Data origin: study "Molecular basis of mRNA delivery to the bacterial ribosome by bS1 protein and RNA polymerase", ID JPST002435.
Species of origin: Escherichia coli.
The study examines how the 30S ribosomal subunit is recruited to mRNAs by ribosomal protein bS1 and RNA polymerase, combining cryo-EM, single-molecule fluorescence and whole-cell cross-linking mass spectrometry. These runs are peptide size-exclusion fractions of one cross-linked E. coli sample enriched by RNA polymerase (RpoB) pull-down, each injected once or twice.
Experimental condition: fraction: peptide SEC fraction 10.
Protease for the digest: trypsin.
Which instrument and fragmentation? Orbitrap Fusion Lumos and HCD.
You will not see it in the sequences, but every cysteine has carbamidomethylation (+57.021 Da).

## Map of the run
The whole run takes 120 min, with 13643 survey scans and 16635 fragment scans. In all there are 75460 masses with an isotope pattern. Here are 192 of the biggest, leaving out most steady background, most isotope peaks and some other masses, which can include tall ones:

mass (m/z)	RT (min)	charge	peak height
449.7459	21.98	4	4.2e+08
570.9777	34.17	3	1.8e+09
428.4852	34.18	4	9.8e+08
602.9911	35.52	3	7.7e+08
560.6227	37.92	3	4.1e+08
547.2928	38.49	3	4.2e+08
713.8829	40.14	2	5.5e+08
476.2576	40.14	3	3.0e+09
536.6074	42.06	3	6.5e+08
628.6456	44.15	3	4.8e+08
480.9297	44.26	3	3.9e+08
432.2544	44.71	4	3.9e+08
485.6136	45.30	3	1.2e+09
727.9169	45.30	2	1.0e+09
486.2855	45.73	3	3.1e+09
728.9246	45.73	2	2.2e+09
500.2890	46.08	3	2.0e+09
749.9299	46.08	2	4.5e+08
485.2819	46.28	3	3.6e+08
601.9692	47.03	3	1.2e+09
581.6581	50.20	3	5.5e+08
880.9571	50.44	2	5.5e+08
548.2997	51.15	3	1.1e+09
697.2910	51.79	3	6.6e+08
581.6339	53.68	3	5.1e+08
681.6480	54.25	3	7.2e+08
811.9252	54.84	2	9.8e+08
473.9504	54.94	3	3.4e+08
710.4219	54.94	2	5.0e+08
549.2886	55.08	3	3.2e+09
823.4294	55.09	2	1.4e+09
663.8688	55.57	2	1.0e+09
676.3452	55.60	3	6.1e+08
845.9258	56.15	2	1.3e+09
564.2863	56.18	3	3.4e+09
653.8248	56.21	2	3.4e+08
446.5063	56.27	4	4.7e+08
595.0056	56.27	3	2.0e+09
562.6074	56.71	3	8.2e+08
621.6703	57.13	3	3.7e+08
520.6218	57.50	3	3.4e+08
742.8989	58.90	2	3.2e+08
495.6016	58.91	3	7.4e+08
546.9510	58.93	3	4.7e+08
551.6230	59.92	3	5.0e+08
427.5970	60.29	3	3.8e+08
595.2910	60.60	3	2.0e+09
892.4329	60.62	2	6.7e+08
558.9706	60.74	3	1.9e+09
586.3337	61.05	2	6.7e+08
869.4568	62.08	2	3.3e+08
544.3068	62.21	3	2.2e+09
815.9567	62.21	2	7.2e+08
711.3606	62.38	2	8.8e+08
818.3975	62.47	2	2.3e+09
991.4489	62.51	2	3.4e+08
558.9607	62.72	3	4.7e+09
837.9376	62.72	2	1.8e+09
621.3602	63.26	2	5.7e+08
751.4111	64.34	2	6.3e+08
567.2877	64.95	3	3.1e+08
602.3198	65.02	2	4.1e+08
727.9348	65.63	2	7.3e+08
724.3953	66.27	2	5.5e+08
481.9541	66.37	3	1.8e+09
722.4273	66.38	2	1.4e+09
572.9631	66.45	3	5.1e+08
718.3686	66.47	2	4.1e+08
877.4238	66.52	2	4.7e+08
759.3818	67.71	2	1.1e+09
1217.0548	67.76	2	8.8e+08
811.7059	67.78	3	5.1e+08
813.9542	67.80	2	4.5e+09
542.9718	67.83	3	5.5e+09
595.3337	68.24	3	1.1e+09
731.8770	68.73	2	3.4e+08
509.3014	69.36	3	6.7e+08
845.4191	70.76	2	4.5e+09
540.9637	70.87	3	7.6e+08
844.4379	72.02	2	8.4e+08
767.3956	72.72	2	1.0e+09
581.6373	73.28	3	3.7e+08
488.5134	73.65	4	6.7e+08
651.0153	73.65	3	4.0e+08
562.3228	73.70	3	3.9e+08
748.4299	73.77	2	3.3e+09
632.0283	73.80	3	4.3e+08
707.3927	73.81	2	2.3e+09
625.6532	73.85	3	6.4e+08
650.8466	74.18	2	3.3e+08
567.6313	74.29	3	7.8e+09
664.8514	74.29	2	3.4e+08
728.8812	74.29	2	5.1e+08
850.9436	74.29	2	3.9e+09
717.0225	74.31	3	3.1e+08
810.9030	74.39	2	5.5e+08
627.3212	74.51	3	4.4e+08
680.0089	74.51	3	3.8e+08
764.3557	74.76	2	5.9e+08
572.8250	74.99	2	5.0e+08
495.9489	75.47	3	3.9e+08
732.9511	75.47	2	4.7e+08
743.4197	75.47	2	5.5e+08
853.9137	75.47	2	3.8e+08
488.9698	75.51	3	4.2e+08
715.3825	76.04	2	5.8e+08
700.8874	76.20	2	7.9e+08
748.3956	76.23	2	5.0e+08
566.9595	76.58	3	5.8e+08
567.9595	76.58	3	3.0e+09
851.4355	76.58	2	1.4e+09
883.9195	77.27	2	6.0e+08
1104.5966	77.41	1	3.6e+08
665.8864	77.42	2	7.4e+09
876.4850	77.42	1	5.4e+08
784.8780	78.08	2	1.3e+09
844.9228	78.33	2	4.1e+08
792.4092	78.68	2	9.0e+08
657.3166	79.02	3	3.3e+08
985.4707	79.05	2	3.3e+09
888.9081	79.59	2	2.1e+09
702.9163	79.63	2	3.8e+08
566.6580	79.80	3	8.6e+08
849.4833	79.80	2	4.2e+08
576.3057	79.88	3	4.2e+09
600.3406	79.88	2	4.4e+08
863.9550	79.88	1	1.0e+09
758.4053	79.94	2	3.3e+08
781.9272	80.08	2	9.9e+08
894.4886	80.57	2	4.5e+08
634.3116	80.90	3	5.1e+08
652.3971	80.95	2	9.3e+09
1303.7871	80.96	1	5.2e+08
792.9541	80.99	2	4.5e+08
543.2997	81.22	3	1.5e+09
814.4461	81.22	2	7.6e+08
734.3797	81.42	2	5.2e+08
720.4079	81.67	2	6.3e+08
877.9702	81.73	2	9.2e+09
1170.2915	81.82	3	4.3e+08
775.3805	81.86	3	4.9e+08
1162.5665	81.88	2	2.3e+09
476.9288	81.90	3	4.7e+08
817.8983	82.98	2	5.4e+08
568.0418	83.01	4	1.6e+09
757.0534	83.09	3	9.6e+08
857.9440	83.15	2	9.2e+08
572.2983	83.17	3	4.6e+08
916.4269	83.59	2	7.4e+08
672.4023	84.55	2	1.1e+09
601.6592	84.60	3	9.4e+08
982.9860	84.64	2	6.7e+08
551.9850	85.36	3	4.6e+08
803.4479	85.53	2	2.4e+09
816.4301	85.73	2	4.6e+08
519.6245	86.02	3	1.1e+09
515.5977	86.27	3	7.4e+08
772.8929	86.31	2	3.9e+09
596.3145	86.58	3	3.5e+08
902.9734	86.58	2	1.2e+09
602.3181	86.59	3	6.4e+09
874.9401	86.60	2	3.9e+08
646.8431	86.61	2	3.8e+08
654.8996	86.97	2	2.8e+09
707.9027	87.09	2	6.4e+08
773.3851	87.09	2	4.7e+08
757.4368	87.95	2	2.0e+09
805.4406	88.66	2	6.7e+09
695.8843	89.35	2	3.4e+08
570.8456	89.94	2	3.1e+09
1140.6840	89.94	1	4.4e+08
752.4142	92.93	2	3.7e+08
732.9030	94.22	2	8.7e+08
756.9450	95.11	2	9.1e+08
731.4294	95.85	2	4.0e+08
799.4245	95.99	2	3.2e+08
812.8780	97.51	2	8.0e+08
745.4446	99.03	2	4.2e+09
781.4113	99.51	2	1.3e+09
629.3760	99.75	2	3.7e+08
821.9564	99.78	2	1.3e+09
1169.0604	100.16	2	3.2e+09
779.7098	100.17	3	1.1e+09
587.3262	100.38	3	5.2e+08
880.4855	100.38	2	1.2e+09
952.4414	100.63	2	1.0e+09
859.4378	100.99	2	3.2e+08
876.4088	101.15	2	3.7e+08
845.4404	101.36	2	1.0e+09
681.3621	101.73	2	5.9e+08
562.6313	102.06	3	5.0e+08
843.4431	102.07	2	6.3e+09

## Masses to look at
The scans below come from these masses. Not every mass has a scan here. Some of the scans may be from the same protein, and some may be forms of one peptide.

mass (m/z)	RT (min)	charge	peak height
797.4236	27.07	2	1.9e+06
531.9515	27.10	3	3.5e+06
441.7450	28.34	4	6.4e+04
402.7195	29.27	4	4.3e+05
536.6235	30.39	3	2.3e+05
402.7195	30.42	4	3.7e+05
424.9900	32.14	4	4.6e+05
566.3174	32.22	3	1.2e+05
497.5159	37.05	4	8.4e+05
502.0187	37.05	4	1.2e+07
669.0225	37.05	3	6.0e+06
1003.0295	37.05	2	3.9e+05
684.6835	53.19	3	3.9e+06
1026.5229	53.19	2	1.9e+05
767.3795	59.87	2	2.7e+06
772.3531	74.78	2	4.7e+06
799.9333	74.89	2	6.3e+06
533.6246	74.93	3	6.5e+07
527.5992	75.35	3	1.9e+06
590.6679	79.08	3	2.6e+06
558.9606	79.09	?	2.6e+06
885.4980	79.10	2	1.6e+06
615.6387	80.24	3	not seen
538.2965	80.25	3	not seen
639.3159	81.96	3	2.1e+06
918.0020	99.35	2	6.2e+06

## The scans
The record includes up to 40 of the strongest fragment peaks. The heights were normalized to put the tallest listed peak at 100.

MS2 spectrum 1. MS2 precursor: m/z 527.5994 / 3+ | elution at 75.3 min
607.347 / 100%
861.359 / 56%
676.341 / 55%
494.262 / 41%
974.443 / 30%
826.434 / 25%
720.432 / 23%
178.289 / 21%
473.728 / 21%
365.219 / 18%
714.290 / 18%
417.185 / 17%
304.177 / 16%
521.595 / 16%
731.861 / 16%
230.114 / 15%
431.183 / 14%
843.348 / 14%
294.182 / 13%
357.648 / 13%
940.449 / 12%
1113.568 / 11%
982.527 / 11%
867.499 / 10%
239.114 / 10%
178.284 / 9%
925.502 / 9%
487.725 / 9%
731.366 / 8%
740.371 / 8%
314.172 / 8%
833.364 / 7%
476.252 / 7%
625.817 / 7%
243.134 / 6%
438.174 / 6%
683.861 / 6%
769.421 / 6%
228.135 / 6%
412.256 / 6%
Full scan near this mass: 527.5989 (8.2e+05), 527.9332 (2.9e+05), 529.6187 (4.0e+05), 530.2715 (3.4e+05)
Sequences that fit: {"TQTHMDFIIEAFK": 0.99}
Annotated peaks: {"b2": 230.114, "int TH": 239.114, "int IE": 243.134, "y2": 294.182, "y5²⁺": 304.177, "int IEA": 314.172, "b6²⁺": 357.648, "y3": 365.219, "b7²⁺": 431.183, "y4-H2O": 476.252, "b8²⁺": 487.725, "y4": 494.262, "precursor-H2O³⁺": 521.595, "y5": 607.347, "y10²⁺": 625.817, "y11²⁺": 676.341, "b6": 714.290, "y6": 720.432, "y12-H2O²⁺": 731.366, "y12-NH3²⁺": 731.861, "y12²⁺": 740.371, "a7": 833.364, "b7-H2O": 843.348, "b7": 861.359, "y7": 867.499, "b8": 974.443, "y8": 982.527, "y9": 1113.568}

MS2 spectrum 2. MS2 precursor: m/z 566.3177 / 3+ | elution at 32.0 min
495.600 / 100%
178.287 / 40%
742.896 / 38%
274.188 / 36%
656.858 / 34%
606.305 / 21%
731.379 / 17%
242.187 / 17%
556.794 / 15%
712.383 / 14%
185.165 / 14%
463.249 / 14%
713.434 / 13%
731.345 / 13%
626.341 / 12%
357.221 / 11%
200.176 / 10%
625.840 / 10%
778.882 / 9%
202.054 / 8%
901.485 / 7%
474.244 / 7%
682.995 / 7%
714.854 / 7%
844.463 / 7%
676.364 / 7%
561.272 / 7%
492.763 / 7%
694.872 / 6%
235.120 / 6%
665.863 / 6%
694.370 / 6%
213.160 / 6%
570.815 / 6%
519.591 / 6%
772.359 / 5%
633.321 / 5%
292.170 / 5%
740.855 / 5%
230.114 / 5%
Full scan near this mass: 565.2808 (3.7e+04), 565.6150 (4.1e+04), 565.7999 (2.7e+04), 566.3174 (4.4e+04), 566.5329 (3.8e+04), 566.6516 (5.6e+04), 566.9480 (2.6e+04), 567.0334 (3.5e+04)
Sequences that fit: {"LVPHATMPHPVKDVR": 0.90}
Annotated peaks: {"a2": 185.165, "b2": 213.160, "y2": 274.188, "y6²⁺": 357.221, "y12³⁺": 463.249, "b9²⁺": 492.763, "y13³⁺": 495.600, "y11²⁺": 625.840, "y11²⁺ iso1": 626.341, "y12²⁺": 694.370, "y12²⁺ iso1": 694.872, "b13²⁺": 712.383, "y6": 713.434, "y13²⁺": 742.896}

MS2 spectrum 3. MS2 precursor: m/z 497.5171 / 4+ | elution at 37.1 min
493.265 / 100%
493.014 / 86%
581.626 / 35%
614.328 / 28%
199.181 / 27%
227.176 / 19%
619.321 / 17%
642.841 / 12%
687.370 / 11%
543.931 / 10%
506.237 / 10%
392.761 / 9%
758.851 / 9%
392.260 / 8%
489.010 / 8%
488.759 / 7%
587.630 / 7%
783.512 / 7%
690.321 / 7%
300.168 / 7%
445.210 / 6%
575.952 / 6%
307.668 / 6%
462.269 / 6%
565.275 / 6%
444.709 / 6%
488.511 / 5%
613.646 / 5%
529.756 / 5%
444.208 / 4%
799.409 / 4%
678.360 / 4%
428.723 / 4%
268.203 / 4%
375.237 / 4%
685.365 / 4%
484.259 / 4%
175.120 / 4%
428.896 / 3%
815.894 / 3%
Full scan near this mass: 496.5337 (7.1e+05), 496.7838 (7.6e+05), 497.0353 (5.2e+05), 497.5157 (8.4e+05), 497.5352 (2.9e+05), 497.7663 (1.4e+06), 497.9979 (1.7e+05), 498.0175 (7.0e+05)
Sequences that fit: {"ILILHADHEQNAST[Dehydrated]STVR": 0.20, "ILILHADHEQNAS[Dehydrated]TSTVR": 0.15}
Annotated peaks under the best match: {"y1": 175.120, "a2": 199.181, "b2": 227.176, "y6-H2O²⁺": 307.668, "y3": 375.237, "b11³⁺": 428.896, "y4": 462.269, "precursor-H2O⁴⁺": 493.014, "precursor-NH3⁴⁺": 493.265, "y16³⁺": 587.630, "y6-H2O": 614.328, "b11²⁺": 642.841, "b12²⁺": 678.360, "y7-H2O": 685.365, "y13-H2O²⁺": 690.321, "y14-H2O²⁺": 758.851, "y8-H2O": 799.409}

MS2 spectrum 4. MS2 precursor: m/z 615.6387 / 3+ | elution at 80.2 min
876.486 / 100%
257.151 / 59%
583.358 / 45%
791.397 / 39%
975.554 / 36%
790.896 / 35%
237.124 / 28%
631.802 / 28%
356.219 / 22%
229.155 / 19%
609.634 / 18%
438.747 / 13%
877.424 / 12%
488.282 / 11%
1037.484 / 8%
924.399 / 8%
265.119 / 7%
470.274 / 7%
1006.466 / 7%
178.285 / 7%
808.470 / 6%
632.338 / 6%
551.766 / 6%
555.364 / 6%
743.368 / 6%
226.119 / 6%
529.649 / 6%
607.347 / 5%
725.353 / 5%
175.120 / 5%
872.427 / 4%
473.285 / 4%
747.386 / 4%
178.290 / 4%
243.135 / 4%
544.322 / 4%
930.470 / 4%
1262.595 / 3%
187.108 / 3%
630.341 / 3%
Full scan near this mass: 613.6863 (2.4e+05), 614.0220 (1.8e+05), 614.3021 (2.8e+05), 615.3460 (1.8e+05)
Sequences that fit: {"TYTQTHMDFIIEAFK": 0.25}
Annotated peaks: {"a2": 237.124, "b2": 265.119, "y5": 607.347, "precursor-H2O³⁺": 609.634, "y13²⁺": 790.896, "y13²⁺ iso1": 791.397, "y14²⁺": 872.427}

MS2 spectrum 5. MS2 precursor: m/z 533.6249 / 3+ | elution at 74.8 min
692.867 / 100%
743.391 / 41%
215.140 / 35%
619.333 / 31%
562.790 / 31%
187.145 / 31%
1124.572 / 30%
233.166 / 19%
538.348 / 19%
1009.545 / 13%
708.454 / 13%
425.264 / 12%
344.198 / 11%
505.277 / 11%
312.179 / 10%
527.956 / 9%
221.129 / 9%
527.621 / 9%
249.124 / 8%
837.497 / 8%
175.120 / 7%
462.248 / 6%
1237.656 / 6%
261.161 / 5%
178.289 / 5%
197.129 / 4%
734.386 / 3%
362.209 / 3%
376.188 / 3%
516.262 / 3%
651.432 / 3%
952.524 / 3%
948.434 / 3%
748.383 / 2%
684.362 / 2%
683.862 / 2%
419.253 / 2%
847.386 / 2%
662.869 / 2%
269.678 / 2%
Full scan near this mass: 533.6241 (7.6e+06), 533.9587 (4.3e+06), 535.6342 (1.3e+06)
Sequences that fit: {"ITFIDGDEGILLHR": 0.99}
Annotated peaks: {"y1": 175.120, "a2": 187.145, "b2-H2O": 197.129, "b2": 215.140, "int TF-CO": 221.129, "int TF": 249.124, "y4-NH3²⁺": 261.161, "y4²⁺": 269.678, "y2": 312.179, "b3-H2O": 344.198, "b3": 362.209, "int FID": 376.188, "y7²⁺": 419.253, "y3": 425.264, "y12³⁺": 462.248, "y9²⁺": 505.277, "precursor-H2O³⁺": 527.621, "precursor-H2O³⁺ iso1": 527.956, "y4": 538.348, "y10²⁺": 562.790, "y11²⁺": 619.333, "y5": 651.432, "y12-H2O²⁺": 683.862, "y12-H2O²⁺ iso1": 684.362, "y12²⁺": 692.867, "y6": 708.454, "y13-H2O²⁺": 734.386, "y13²⁺": 743.391, "y7": 837.497, "b9": 948.434, "y8": 952.524, "y9": 1009.545, "y10": 1124.572, "y11": 1237.656}

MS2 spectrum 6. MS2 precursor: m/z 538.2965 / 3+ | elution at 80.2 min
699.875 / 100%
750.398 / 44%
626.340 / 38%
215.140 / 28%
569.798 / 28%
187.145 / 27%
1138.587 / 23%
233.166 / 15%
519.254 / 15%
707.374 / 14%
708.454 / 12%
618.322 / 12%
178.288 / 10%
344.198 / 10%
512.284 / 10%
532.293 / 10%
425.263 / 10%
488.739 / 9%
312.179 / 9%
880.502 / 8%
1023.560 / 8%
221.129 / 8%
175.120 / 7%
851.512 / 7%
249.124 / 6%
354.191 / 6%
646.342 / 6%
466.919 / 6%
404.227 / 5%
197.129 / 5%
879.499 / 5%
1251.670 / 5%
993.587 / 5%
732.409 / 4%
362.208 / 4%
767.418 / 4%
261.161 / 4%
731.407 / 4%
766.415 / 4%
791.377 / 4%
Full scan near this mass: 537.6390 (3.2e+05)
Compared with scan 5, the neutral mass is about 14.01 Da heavier. The peaks in common include that scan's b2, b3, y1, y2, y3 and y6. Shifted by that mass, divided by the ion's charge: scan 5's y7 to 851.512, y9 to 1023.560, y9²⁺ to 512.284, y10 to 1138.587, y10²⁺ to 569.798.
Sequences that fit: {"ITFIDGDE[Methyl]GILLHR": 0.90}
Annotated peaks: {"y1": 175.120, "a2": 187.145, "b2-H2O": 197.129, "b2": 215.140, "int TF-CO": 221.129, "int TF": 249.124, "y4-NH3²⁺": 261.161, "y2": 312.179, "b3-H2O": 344.198, "b3": 362.208, "y3": 425.263, "y12³⁺": 466.919, "y9²⁺": 512.284, "precursor-H2O³⁺": 532.293, "y10²⁺": 569.798, "y11²⁺": 626.340, "y12²⁺": 699.875, "y6": 708.454, "y13²⁺": 750.398, "y7": 851.512, "y9": 1023.560, "y10": 1138.587, "y11": 1251.670}

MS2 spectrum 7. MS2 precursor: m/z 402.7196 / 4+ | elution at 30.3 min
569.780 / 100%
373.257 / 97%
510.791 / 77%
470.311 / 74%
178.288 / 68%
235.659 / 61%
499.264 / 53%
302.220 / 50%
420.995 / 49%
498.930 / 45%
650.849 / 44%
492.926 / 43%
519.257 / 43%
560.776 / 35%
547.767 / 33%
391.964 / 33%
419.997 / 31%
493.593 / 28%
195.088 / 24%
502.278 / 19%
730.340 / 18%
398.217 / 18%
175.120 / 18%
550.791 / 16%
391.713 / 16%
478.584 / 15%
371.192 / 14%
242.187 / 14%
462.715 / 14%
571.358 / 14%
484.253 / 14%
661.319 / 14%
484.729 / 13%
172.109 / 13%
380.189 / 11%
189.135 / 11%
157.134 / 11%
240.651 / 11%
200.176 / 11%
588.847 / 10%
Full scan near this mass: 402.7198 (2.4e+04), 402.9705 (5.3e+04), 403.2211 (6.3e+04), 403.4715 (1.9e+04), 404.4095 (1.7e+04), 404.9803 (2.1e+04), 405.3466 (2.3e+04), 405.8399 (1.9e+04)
Sequences that fit: {"IGHTVEREDTPAIR[Methyl]": 0.90}
Annotated peaks: {"y1-NH3": 172.109, "y1": 189.135, "int GH": 195.088, "y4²⁺": 235.659, "y2": 302.220, "y3": 373.257, "b10³⁺": 380.189, "precursor-H2O⁴⁺": 398.217, "y4": 470.311, "y13³⁺": 498.930, "y13³⁺ iso1": 499.264, "b9²⁺": 519.257, "y9²⁺": 550.791, "b10-H2O²⁺": 560.776, "b10²⁺": 569.780, "y5": 571.358, "y11²⁺": 650.849}

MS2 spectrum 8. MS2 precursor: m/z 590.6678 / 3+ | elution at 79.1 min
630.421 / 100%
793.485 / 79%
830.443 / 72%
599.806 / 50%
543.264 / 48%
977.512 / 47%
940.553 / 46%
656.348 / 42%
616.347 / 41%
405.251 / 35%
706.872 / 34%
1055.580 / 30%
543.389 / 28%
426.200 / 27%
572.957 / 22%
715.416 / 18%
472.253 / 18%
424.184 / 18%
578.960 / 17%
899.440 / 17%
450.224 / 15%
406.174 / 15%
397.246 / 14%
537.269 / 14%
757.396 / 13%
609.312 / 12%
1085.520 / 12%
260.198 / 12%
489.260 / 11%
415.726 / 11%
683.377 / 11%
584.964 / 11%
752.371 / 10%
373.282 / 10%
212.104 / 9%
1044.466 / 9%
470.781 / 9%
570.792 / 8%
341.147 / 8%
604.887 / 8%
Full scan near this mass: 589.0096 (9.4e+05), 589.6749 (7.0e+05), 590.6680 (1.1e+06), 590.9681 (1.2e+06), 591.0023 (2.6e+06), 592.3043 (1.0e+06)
Sequences that fit: {"KLYPNVDFYSGIILK": 0.99}
Annotated peaks: {"int PN": 212.104, "y2": 260.198, "y3": 373.282, "y7²⁺": 397.246, "b3": 405.251, "b7²⁺": 415.726, "int PNVD": 426.200, "y8²⁺": 470.781, "b8²⁺": 489.260, "y5": 543.389, "b9²⁺": 570.792, "b5": 616.347, "y6": 630.421, "y12²⁺": 683.377, "b6": 715.416, "y7": 793.485, "b7": 830.443, "y8": 940.553, "b8": 977.512, "y9": 1055.580}

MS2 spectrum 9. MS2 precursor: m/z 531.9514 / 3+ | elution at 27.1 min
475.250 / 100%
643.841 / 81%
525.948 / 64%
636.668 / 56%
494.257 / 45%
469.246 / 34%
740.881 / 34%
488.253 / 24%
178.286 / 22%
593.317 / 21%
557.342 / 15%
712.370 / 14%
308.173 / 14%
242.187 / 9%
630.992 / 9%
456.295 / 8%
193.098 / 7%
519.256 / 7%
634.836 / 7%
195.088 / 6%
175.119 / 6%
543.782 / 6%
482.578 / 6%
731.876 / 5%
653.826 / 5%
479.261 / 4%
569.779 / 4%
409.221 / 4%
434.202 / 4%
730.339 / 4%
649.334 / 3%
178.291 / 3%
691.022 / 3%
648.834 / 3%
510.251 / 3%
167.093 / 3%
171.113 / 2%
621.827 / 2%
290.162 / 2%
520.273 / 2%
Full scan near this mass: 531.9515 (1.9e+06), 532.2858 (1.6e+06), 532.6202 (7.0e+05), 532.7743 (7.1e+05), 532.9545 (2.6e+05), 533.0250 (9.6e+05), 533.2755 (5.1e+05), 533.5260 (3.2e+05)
Relative to scan 7, the neutral mass is about 14.02 Da lighter. Shared peaks include scan 7's b9²⁺ and b10²⁺. Shifted by that mass, divided by the ion's charge: scan 7's y1 to 175.119, y4 to 456.295, y5 to 557.342, y9²⁺ to 543.782, y11²⁺ to 643.841.
Sequences that fit: {"IGHTVEREDTPAIR": 0.99}
Annotated peaks: {"int GH-CO": 167.093, "b2": 171.113, "y1": 175.119, "int GH": 195.088, "b3-H2O": 290.162, "b3": 308.173, "b4": 409.221, "y4": 456.295, "y12³⁺": 475.250, "y8²⁺": 479.261, "y13³⁺": 494.257, "b9-H2O²⁺": 510.251, "b9²⁺": 519.256, "precursor-H2O³⁺": 525.948, "y9²⁺": 543.782, "y5": 557.342, "b10²⁺": 569.779, "y10²⁺": 593.317, "y11-H2O²⁺": 634.836, "y11²⁺": 643.841, "b12²⁺": 653.826, "y12²⁺": 712.370, "y13-H2O²⁺": 731.876, "y13²⁺": 740.881}

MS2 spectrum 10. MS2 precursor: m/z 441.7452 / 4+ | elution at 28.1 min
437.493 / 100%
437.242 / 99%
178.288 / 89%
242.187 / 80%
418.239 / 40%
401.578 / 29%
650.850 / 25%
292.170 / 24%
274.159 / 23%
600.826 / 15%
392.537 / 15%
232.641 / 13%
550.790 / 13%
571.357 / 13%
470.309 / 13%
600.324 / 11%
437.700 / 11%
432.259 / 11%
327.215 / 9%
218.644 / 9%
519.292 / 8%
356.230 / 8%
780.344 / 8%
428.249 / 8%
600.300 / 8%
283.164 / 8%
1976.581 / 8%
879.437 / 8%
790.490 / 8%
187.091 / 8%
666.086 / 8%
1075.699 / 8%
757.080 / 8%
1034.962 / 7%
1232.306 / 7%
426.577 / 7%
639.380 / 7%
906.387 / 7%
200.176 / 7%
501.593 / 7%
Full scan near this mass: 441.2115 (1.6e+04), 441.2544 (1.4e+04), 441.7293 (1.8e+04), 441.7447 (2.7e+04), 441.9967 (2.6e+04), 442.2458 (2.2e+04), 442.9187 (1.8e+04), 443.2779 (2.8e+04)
Sequences that fit: {"RIGHTVEREDTPAIR[Methyl]": 0.40}
Annotated peaks: {"b4²⁺": 232.641, "b5-H2O²⁺": 274.159, "b5²⁺": 283.164, "b3": 327.215, "y3-NH3": 356.230, "precursor-H2O⁴⁺": 437.242, "precursor-H2O⁴⁺ iso1": 437.493, "y4": 470.309, "y9²⁺": 550.790, "y5": 571.357, "y10²⁺": 600.324, "y10²⁺ iso1": 600.826, "y11²⁺": 650.850}

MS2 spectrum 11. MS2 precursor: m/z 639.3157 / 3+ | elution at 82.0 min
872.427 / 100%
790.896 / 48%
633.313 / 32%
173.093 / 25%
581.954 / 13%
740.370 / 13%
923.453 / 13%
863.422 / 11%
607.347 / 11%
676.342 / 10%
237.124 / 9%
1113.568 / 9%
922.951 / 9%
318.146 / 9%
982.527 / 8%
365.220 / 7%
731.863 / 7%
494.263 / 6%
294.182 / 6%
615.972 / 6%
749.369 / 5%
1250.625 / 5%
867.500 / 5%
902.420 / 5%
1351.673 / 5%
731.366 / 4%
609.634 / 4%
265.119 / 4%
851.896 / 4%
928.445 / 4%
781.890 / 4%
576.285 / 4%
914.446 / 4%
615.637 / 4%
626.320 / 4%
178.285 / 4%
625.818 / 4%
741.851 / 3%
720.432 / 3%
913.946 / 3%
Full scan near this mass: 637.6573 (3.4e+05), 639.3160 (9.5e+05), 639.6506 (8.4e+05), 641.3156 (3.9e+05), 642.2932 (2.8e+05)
Relative to scan 1, this peptide measures about 335.15 Da heavier. The peaks in common include that scan's y5, y6, y7, y8, y9, y10²⁺, y11²⁺ and y12²⁺.
Sequences that fit: {"ATYTQTHMDFIIEAFK": 0.99}
Annotated peaks: {"b2": 173.093, "int TY-CO": 237.124, "int TY": 265.119, "y2": 294.182, "b3-H2O": 318.146, "y3": 365.220, "y4": 494.263, "y14³⁺": 581.954, "y5": 607.347, "y15³⁺": 615.637, "y15³⁺ iso1": 615.972, "y10²⁺": 625.818, "y10²⁺ iso1": 626.320, "precursor-H2O³⁺": 633.313, "y11²⁺": 676.342, "y6": 720.432, "y12-H2O²⁺": 731.366, "y12-NH3²⁺": 731.863, "y12²⁺": 740.370, "y13-H2O²⁺": 781.890, "y13²⁺": 790.896, "y14-H2O²⁺": 863.422, "y7": 867.500, "y14²⁺": 872.427, "y15-H2O²⁺": 913.946, "y15-NH3²⁺": 914.446, "y15²⁺": 922.951, "y15²⁺ iso1": 923.453, "y8": 982.527, "y9": 1113.568, "y10": 1250.625, "y11": 1351.673}

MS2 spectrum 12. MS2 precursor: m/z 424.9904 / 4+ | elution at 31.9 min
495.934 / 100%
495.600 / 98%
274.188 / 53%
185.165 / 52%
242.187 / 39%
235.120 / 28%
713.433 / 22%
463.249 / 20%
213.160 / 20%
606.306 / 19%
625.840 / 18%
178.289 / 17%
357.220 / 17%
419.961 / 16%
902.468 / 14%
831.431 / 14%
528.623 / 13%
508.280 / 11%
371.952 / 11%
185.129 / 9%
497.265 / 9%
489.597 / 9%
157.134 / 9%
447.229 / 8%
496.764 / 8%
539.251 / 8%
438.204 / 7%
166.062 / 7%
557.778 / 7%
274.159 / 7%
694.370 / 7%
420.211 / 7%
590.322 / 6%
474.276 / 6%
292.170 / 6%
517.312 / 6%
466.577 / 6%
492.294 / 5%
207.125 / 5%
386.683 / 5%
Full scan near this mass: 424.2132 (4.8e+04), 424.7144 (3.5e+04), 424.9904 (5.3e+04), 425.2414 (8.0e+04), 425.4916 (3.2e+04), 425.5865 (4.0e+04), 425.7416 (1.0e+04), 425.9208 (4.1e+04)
Same neutral mass as scan 2, in a different charge state and at about the same time. The peaks in common include that scan's b2, y2, y6, y6²⁺, y11²⁺, y12²⁺, y12³⁺ and y13³⁺.
Sequences that fit: {"LVPHATMPHPVKDVR": 0.99}
Annotated peaks: {"a2": 185.165, "int PH-CO": 207.125, "b2": 213.160, "int PH": 235.120, "y2": 274.188, "y6²⁺": 357.220, "y13⁴⁺": 371.952, "y12³⁺": 463.249, "y8²⁺": 474.276, "y13³⁺": 495.600, "y13³⁺ iso1": 495.934, "b14³⁺": 508.280, "y4": 517.312, "y14³⁺": 528.623, "y10²⁺": 590.322, "y11²⁺": 625.840, "y12²⁺": 694.370, "y6": 713.433}

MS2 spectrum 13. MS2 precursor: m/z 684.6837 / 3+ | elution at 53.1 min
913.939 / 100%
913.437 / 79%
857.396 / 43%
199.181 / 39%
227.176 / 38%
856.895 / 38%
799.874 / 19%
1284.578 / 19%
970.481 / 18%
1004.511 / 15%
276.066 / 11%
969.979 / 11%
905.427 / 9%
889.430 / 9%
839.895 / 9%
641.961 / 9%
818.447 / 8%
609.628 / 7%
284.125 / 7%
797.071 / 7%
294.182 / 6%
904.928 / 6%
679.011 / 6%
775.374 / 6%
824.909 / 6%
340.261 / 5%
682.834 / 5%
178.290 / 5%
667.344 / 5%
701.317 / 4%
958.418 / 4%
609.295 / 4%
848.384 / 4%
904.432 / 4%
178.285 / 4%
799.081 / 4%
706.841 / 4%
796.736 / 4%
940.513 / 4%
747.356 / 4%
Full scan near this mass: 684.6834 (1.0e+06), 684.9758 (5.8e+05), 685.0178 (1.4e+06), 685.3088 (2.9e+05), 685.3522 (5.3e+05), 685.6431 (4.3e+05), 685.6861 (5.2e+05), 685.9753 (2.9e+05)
Sequences that fit: {"ILLNGEKPTQEQYDEFK": 0.99}
Annotated peaks: {"a2": 199.181, "b2": 227.176, "y2": 294.182, "b3": 340.261, "y15³⁺": 609.295, "y15³⁺ iso1": 609.628, "precursor-NH3³⁺": 679.011, "y5": 701.317, "y11²⁺": 706.841, "y13²⁺": 799.874, "y14-NH3²⁺": 848.384, "y14²⁺": 856.895, "y14²⁺ iso1": 857.396, "y15-H2O²⁺": 904.432, "y15-NH3²⁺": 904.928, "y15-NH3²⁺ iso1": 905.427, "y15²⁺": 913.437, "y15²⁺ iso1": 913.939, "y7": 958.418, "y16²⁺": 969.979, "y16²⁺ iso1": 970.481, "y10": 1284.578}

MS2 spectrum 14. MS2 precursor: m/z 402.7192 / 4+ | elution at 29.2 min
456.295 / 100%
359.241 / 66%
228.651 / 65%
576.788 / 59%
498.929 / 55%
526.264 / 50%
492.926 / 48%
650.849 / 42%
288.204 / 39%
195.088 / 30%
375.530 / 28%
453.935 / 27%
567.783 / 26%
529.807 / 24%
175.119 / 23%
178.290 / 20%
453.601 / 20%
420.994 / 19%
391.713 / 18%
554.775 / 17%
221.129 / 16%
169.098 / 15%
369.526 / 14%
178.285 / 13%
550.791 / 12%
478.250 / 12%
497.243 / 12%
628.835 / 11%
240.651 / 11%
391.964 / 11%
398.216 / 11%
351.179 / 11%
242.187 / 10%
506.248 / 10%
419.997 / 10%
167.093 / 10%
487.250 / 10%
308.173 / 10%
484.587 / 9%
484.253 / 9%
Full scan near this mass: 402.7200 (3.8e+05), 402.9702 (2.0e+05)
Sequences that fit: unidentified

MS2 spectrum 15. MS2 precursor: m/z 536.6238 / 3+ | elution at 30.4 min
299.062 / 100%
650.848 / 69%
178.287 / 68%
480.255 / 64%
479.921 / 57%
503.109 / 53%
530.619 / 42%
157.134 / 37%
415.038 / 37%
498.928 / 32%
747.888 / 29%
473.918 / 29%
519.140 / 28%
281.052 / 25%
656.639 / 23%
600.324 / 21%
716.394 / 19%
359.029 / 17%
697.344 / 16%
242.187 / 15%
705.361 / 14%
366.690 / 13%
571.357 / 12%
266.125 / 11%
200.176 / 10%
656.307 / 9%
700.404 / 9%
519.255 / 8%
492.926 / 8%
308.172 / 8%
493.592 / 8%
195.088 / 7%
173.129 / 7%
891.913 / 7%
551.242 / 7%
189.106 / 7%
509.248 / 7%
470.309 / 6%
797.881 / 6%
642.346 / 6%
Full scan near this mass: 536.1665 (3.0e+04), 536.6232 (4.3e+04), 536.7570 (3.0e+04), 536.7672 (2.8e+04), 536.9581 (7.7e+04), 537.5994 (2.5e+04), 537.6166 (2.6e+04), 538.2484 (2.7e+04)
Sequences that fit: {"IGHTVEREDTPAIR[Methyl]": 0.35}
Annotated peaks: {"b3": 308.172, "y4": 470.309, "y12³⁺": 479.921, "y12³⁺ iso1": 480.255, "y13³⁺": 498.928, "b9²⁺": 519.255, "precursor-H2O³⁺": 530.619, "y5": 571.357, "y10²⁺": 600.324, "y11²⁺": 650.848, "y13²⁺": 747.888}

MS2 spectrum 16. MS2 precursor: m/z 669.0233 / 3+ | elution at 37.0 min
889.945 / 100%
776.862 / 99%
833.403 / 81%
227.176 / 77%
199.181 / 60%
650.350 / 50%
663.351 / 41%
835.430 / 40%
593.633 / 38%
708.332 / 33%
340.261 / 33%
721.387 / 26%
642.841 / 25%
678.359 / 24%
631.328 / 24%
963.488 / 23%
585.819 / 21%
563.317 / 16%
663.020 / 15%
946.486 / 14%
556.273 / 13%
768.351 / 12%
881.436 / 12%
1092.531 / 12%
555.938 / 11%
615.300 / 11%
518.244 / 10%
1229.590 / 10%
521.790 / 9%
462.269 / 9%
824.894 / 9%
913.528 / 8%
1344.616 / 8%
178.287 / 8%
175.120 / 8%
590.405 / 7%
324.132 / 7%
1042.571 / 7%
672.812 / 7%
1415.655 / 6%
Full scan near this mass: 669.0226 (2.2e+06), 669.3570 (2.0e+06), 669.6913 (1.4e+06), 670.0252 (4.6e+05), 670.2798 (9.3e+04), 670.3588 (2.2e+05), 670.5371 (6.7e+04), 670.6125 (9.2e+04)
Sequences that fit: {"ILILHADHEQNASTSTVR": 0.99}
Annotated peaks: {"y1": 175.120, "a2": 199.181, "b2": 227.176, "int HAD": 324.132, "b3": 340.261, "y4": 462.269, "b9²⁺": 521.790, "y15³⁺": 555.938, "y15³⁺ iso1": 556.273, "y5": 563.317, "b10²⁺": 585.819, "b5": 590.405, "y16³⁺": 593.633, "y11²⁺": 615.300, "y17³⁺": 631.328, "b11²⁺": 642.841, "y6": 650.350, "precursor-H2O³⁺": 663.020, "precursor-NH3³⁺": 663.351, "y12²⁺": 672.812, "b12²⁺": 678.359, "y13²⁺": 708.332, "y7": 721.387, "y14-NH3²⁺": 768.351, "y14²⁺": 776.862, "y15-NH3²⁺": 824.894, "y15²⁺": 833.403, "y8": 835.430, "y16-NH3²⁺": 881.436, "y16²⁺": 889.945, "b8": 913.528, "y17²⁺": 946.486, "y9": 963.488, "b9": 1042.571, "y10": 1092.531, "y11": 1229.590, "y12": 1344.616, "y13": 1415.655}

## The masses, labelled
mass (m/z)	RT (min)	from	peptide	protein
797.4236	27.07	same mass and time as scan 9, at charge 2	IGHTVEREDTPAIR	rpmD
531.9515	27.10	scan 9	IGHTVEREDTPAIR	rpmD
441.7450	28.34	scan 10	RIGHTVEREDTPAIR[Methyl] (only a guess)	rpmD, if the peptide is right
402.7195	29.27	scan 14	not assigned	-
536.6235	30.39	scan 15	IGHTVEREDTPAIR[Methyl] (only a guess)	rpmD, if the peptide is right
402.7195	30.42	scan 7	IGHTVEREDTPAIR[Methyl]	rpmD
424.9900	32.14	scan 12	LVPHATMPHPVKDVR	rsmA
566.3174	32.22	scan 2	LVPHATMPHPVKDVR	rsmA
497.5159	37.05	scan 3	ILILHADHEQNAST[Dehydrated]STVR (only a guess)	gltA, if the peptide is right
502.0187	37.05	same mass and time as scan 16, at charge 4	ILILHADHEQNASTSTVR	gltA
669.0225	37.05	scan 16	ILILHADHEQNASTSTVR	gltA
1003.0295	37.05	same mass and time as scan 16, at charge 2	ILILHADHEQNASTSTVR	gltA
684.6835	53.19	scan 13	ILLNGEKPTQEQYDEFK	gltA
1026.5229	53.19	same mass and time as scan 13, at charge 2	ILLNGEKPTQEQYDEFK	gltA
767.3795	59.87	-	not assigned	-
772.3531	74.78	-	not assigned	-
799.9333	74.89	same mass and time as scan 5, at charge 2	ITFIDGDEGILLHR	gltA
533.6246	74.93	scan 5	ITFIDGDEGILLHR	gltA
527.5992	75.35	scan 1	TQTHMDFIIEAFK	tnaA
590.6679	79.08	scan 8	KLYPNVDFYSGIILK	gltA
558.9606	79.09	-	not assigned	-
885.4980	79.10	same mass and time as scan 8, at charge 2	KLYPNVDFYSGIILK	gltA
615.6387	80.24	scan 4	TYTQTHMDFIIEAFK (only a guess)	tnaA, if the peptide is right
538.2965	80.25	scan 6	ITFIDGDE[Methyl]GILLHR	gltA
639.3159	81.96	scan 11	ATYTQTHMDFIIEAFK	tnaA
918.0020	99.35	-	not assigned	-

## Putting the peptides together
- Scans 1 and 11: 2 peptides of Tryptophanase (tnaA, Q8XB34). These scans cover residues 425-440 of its 471 residues. Scan 4 may belong here too.
- Scans 5, 6, 8, 13 and 16: 4 peptides of Citrate synthase (gltA, P0ABH7). These scans cover residues 57-70, 89-105, 223-240 and 357-371 of its 427 residues. Scan 3 may belong here too.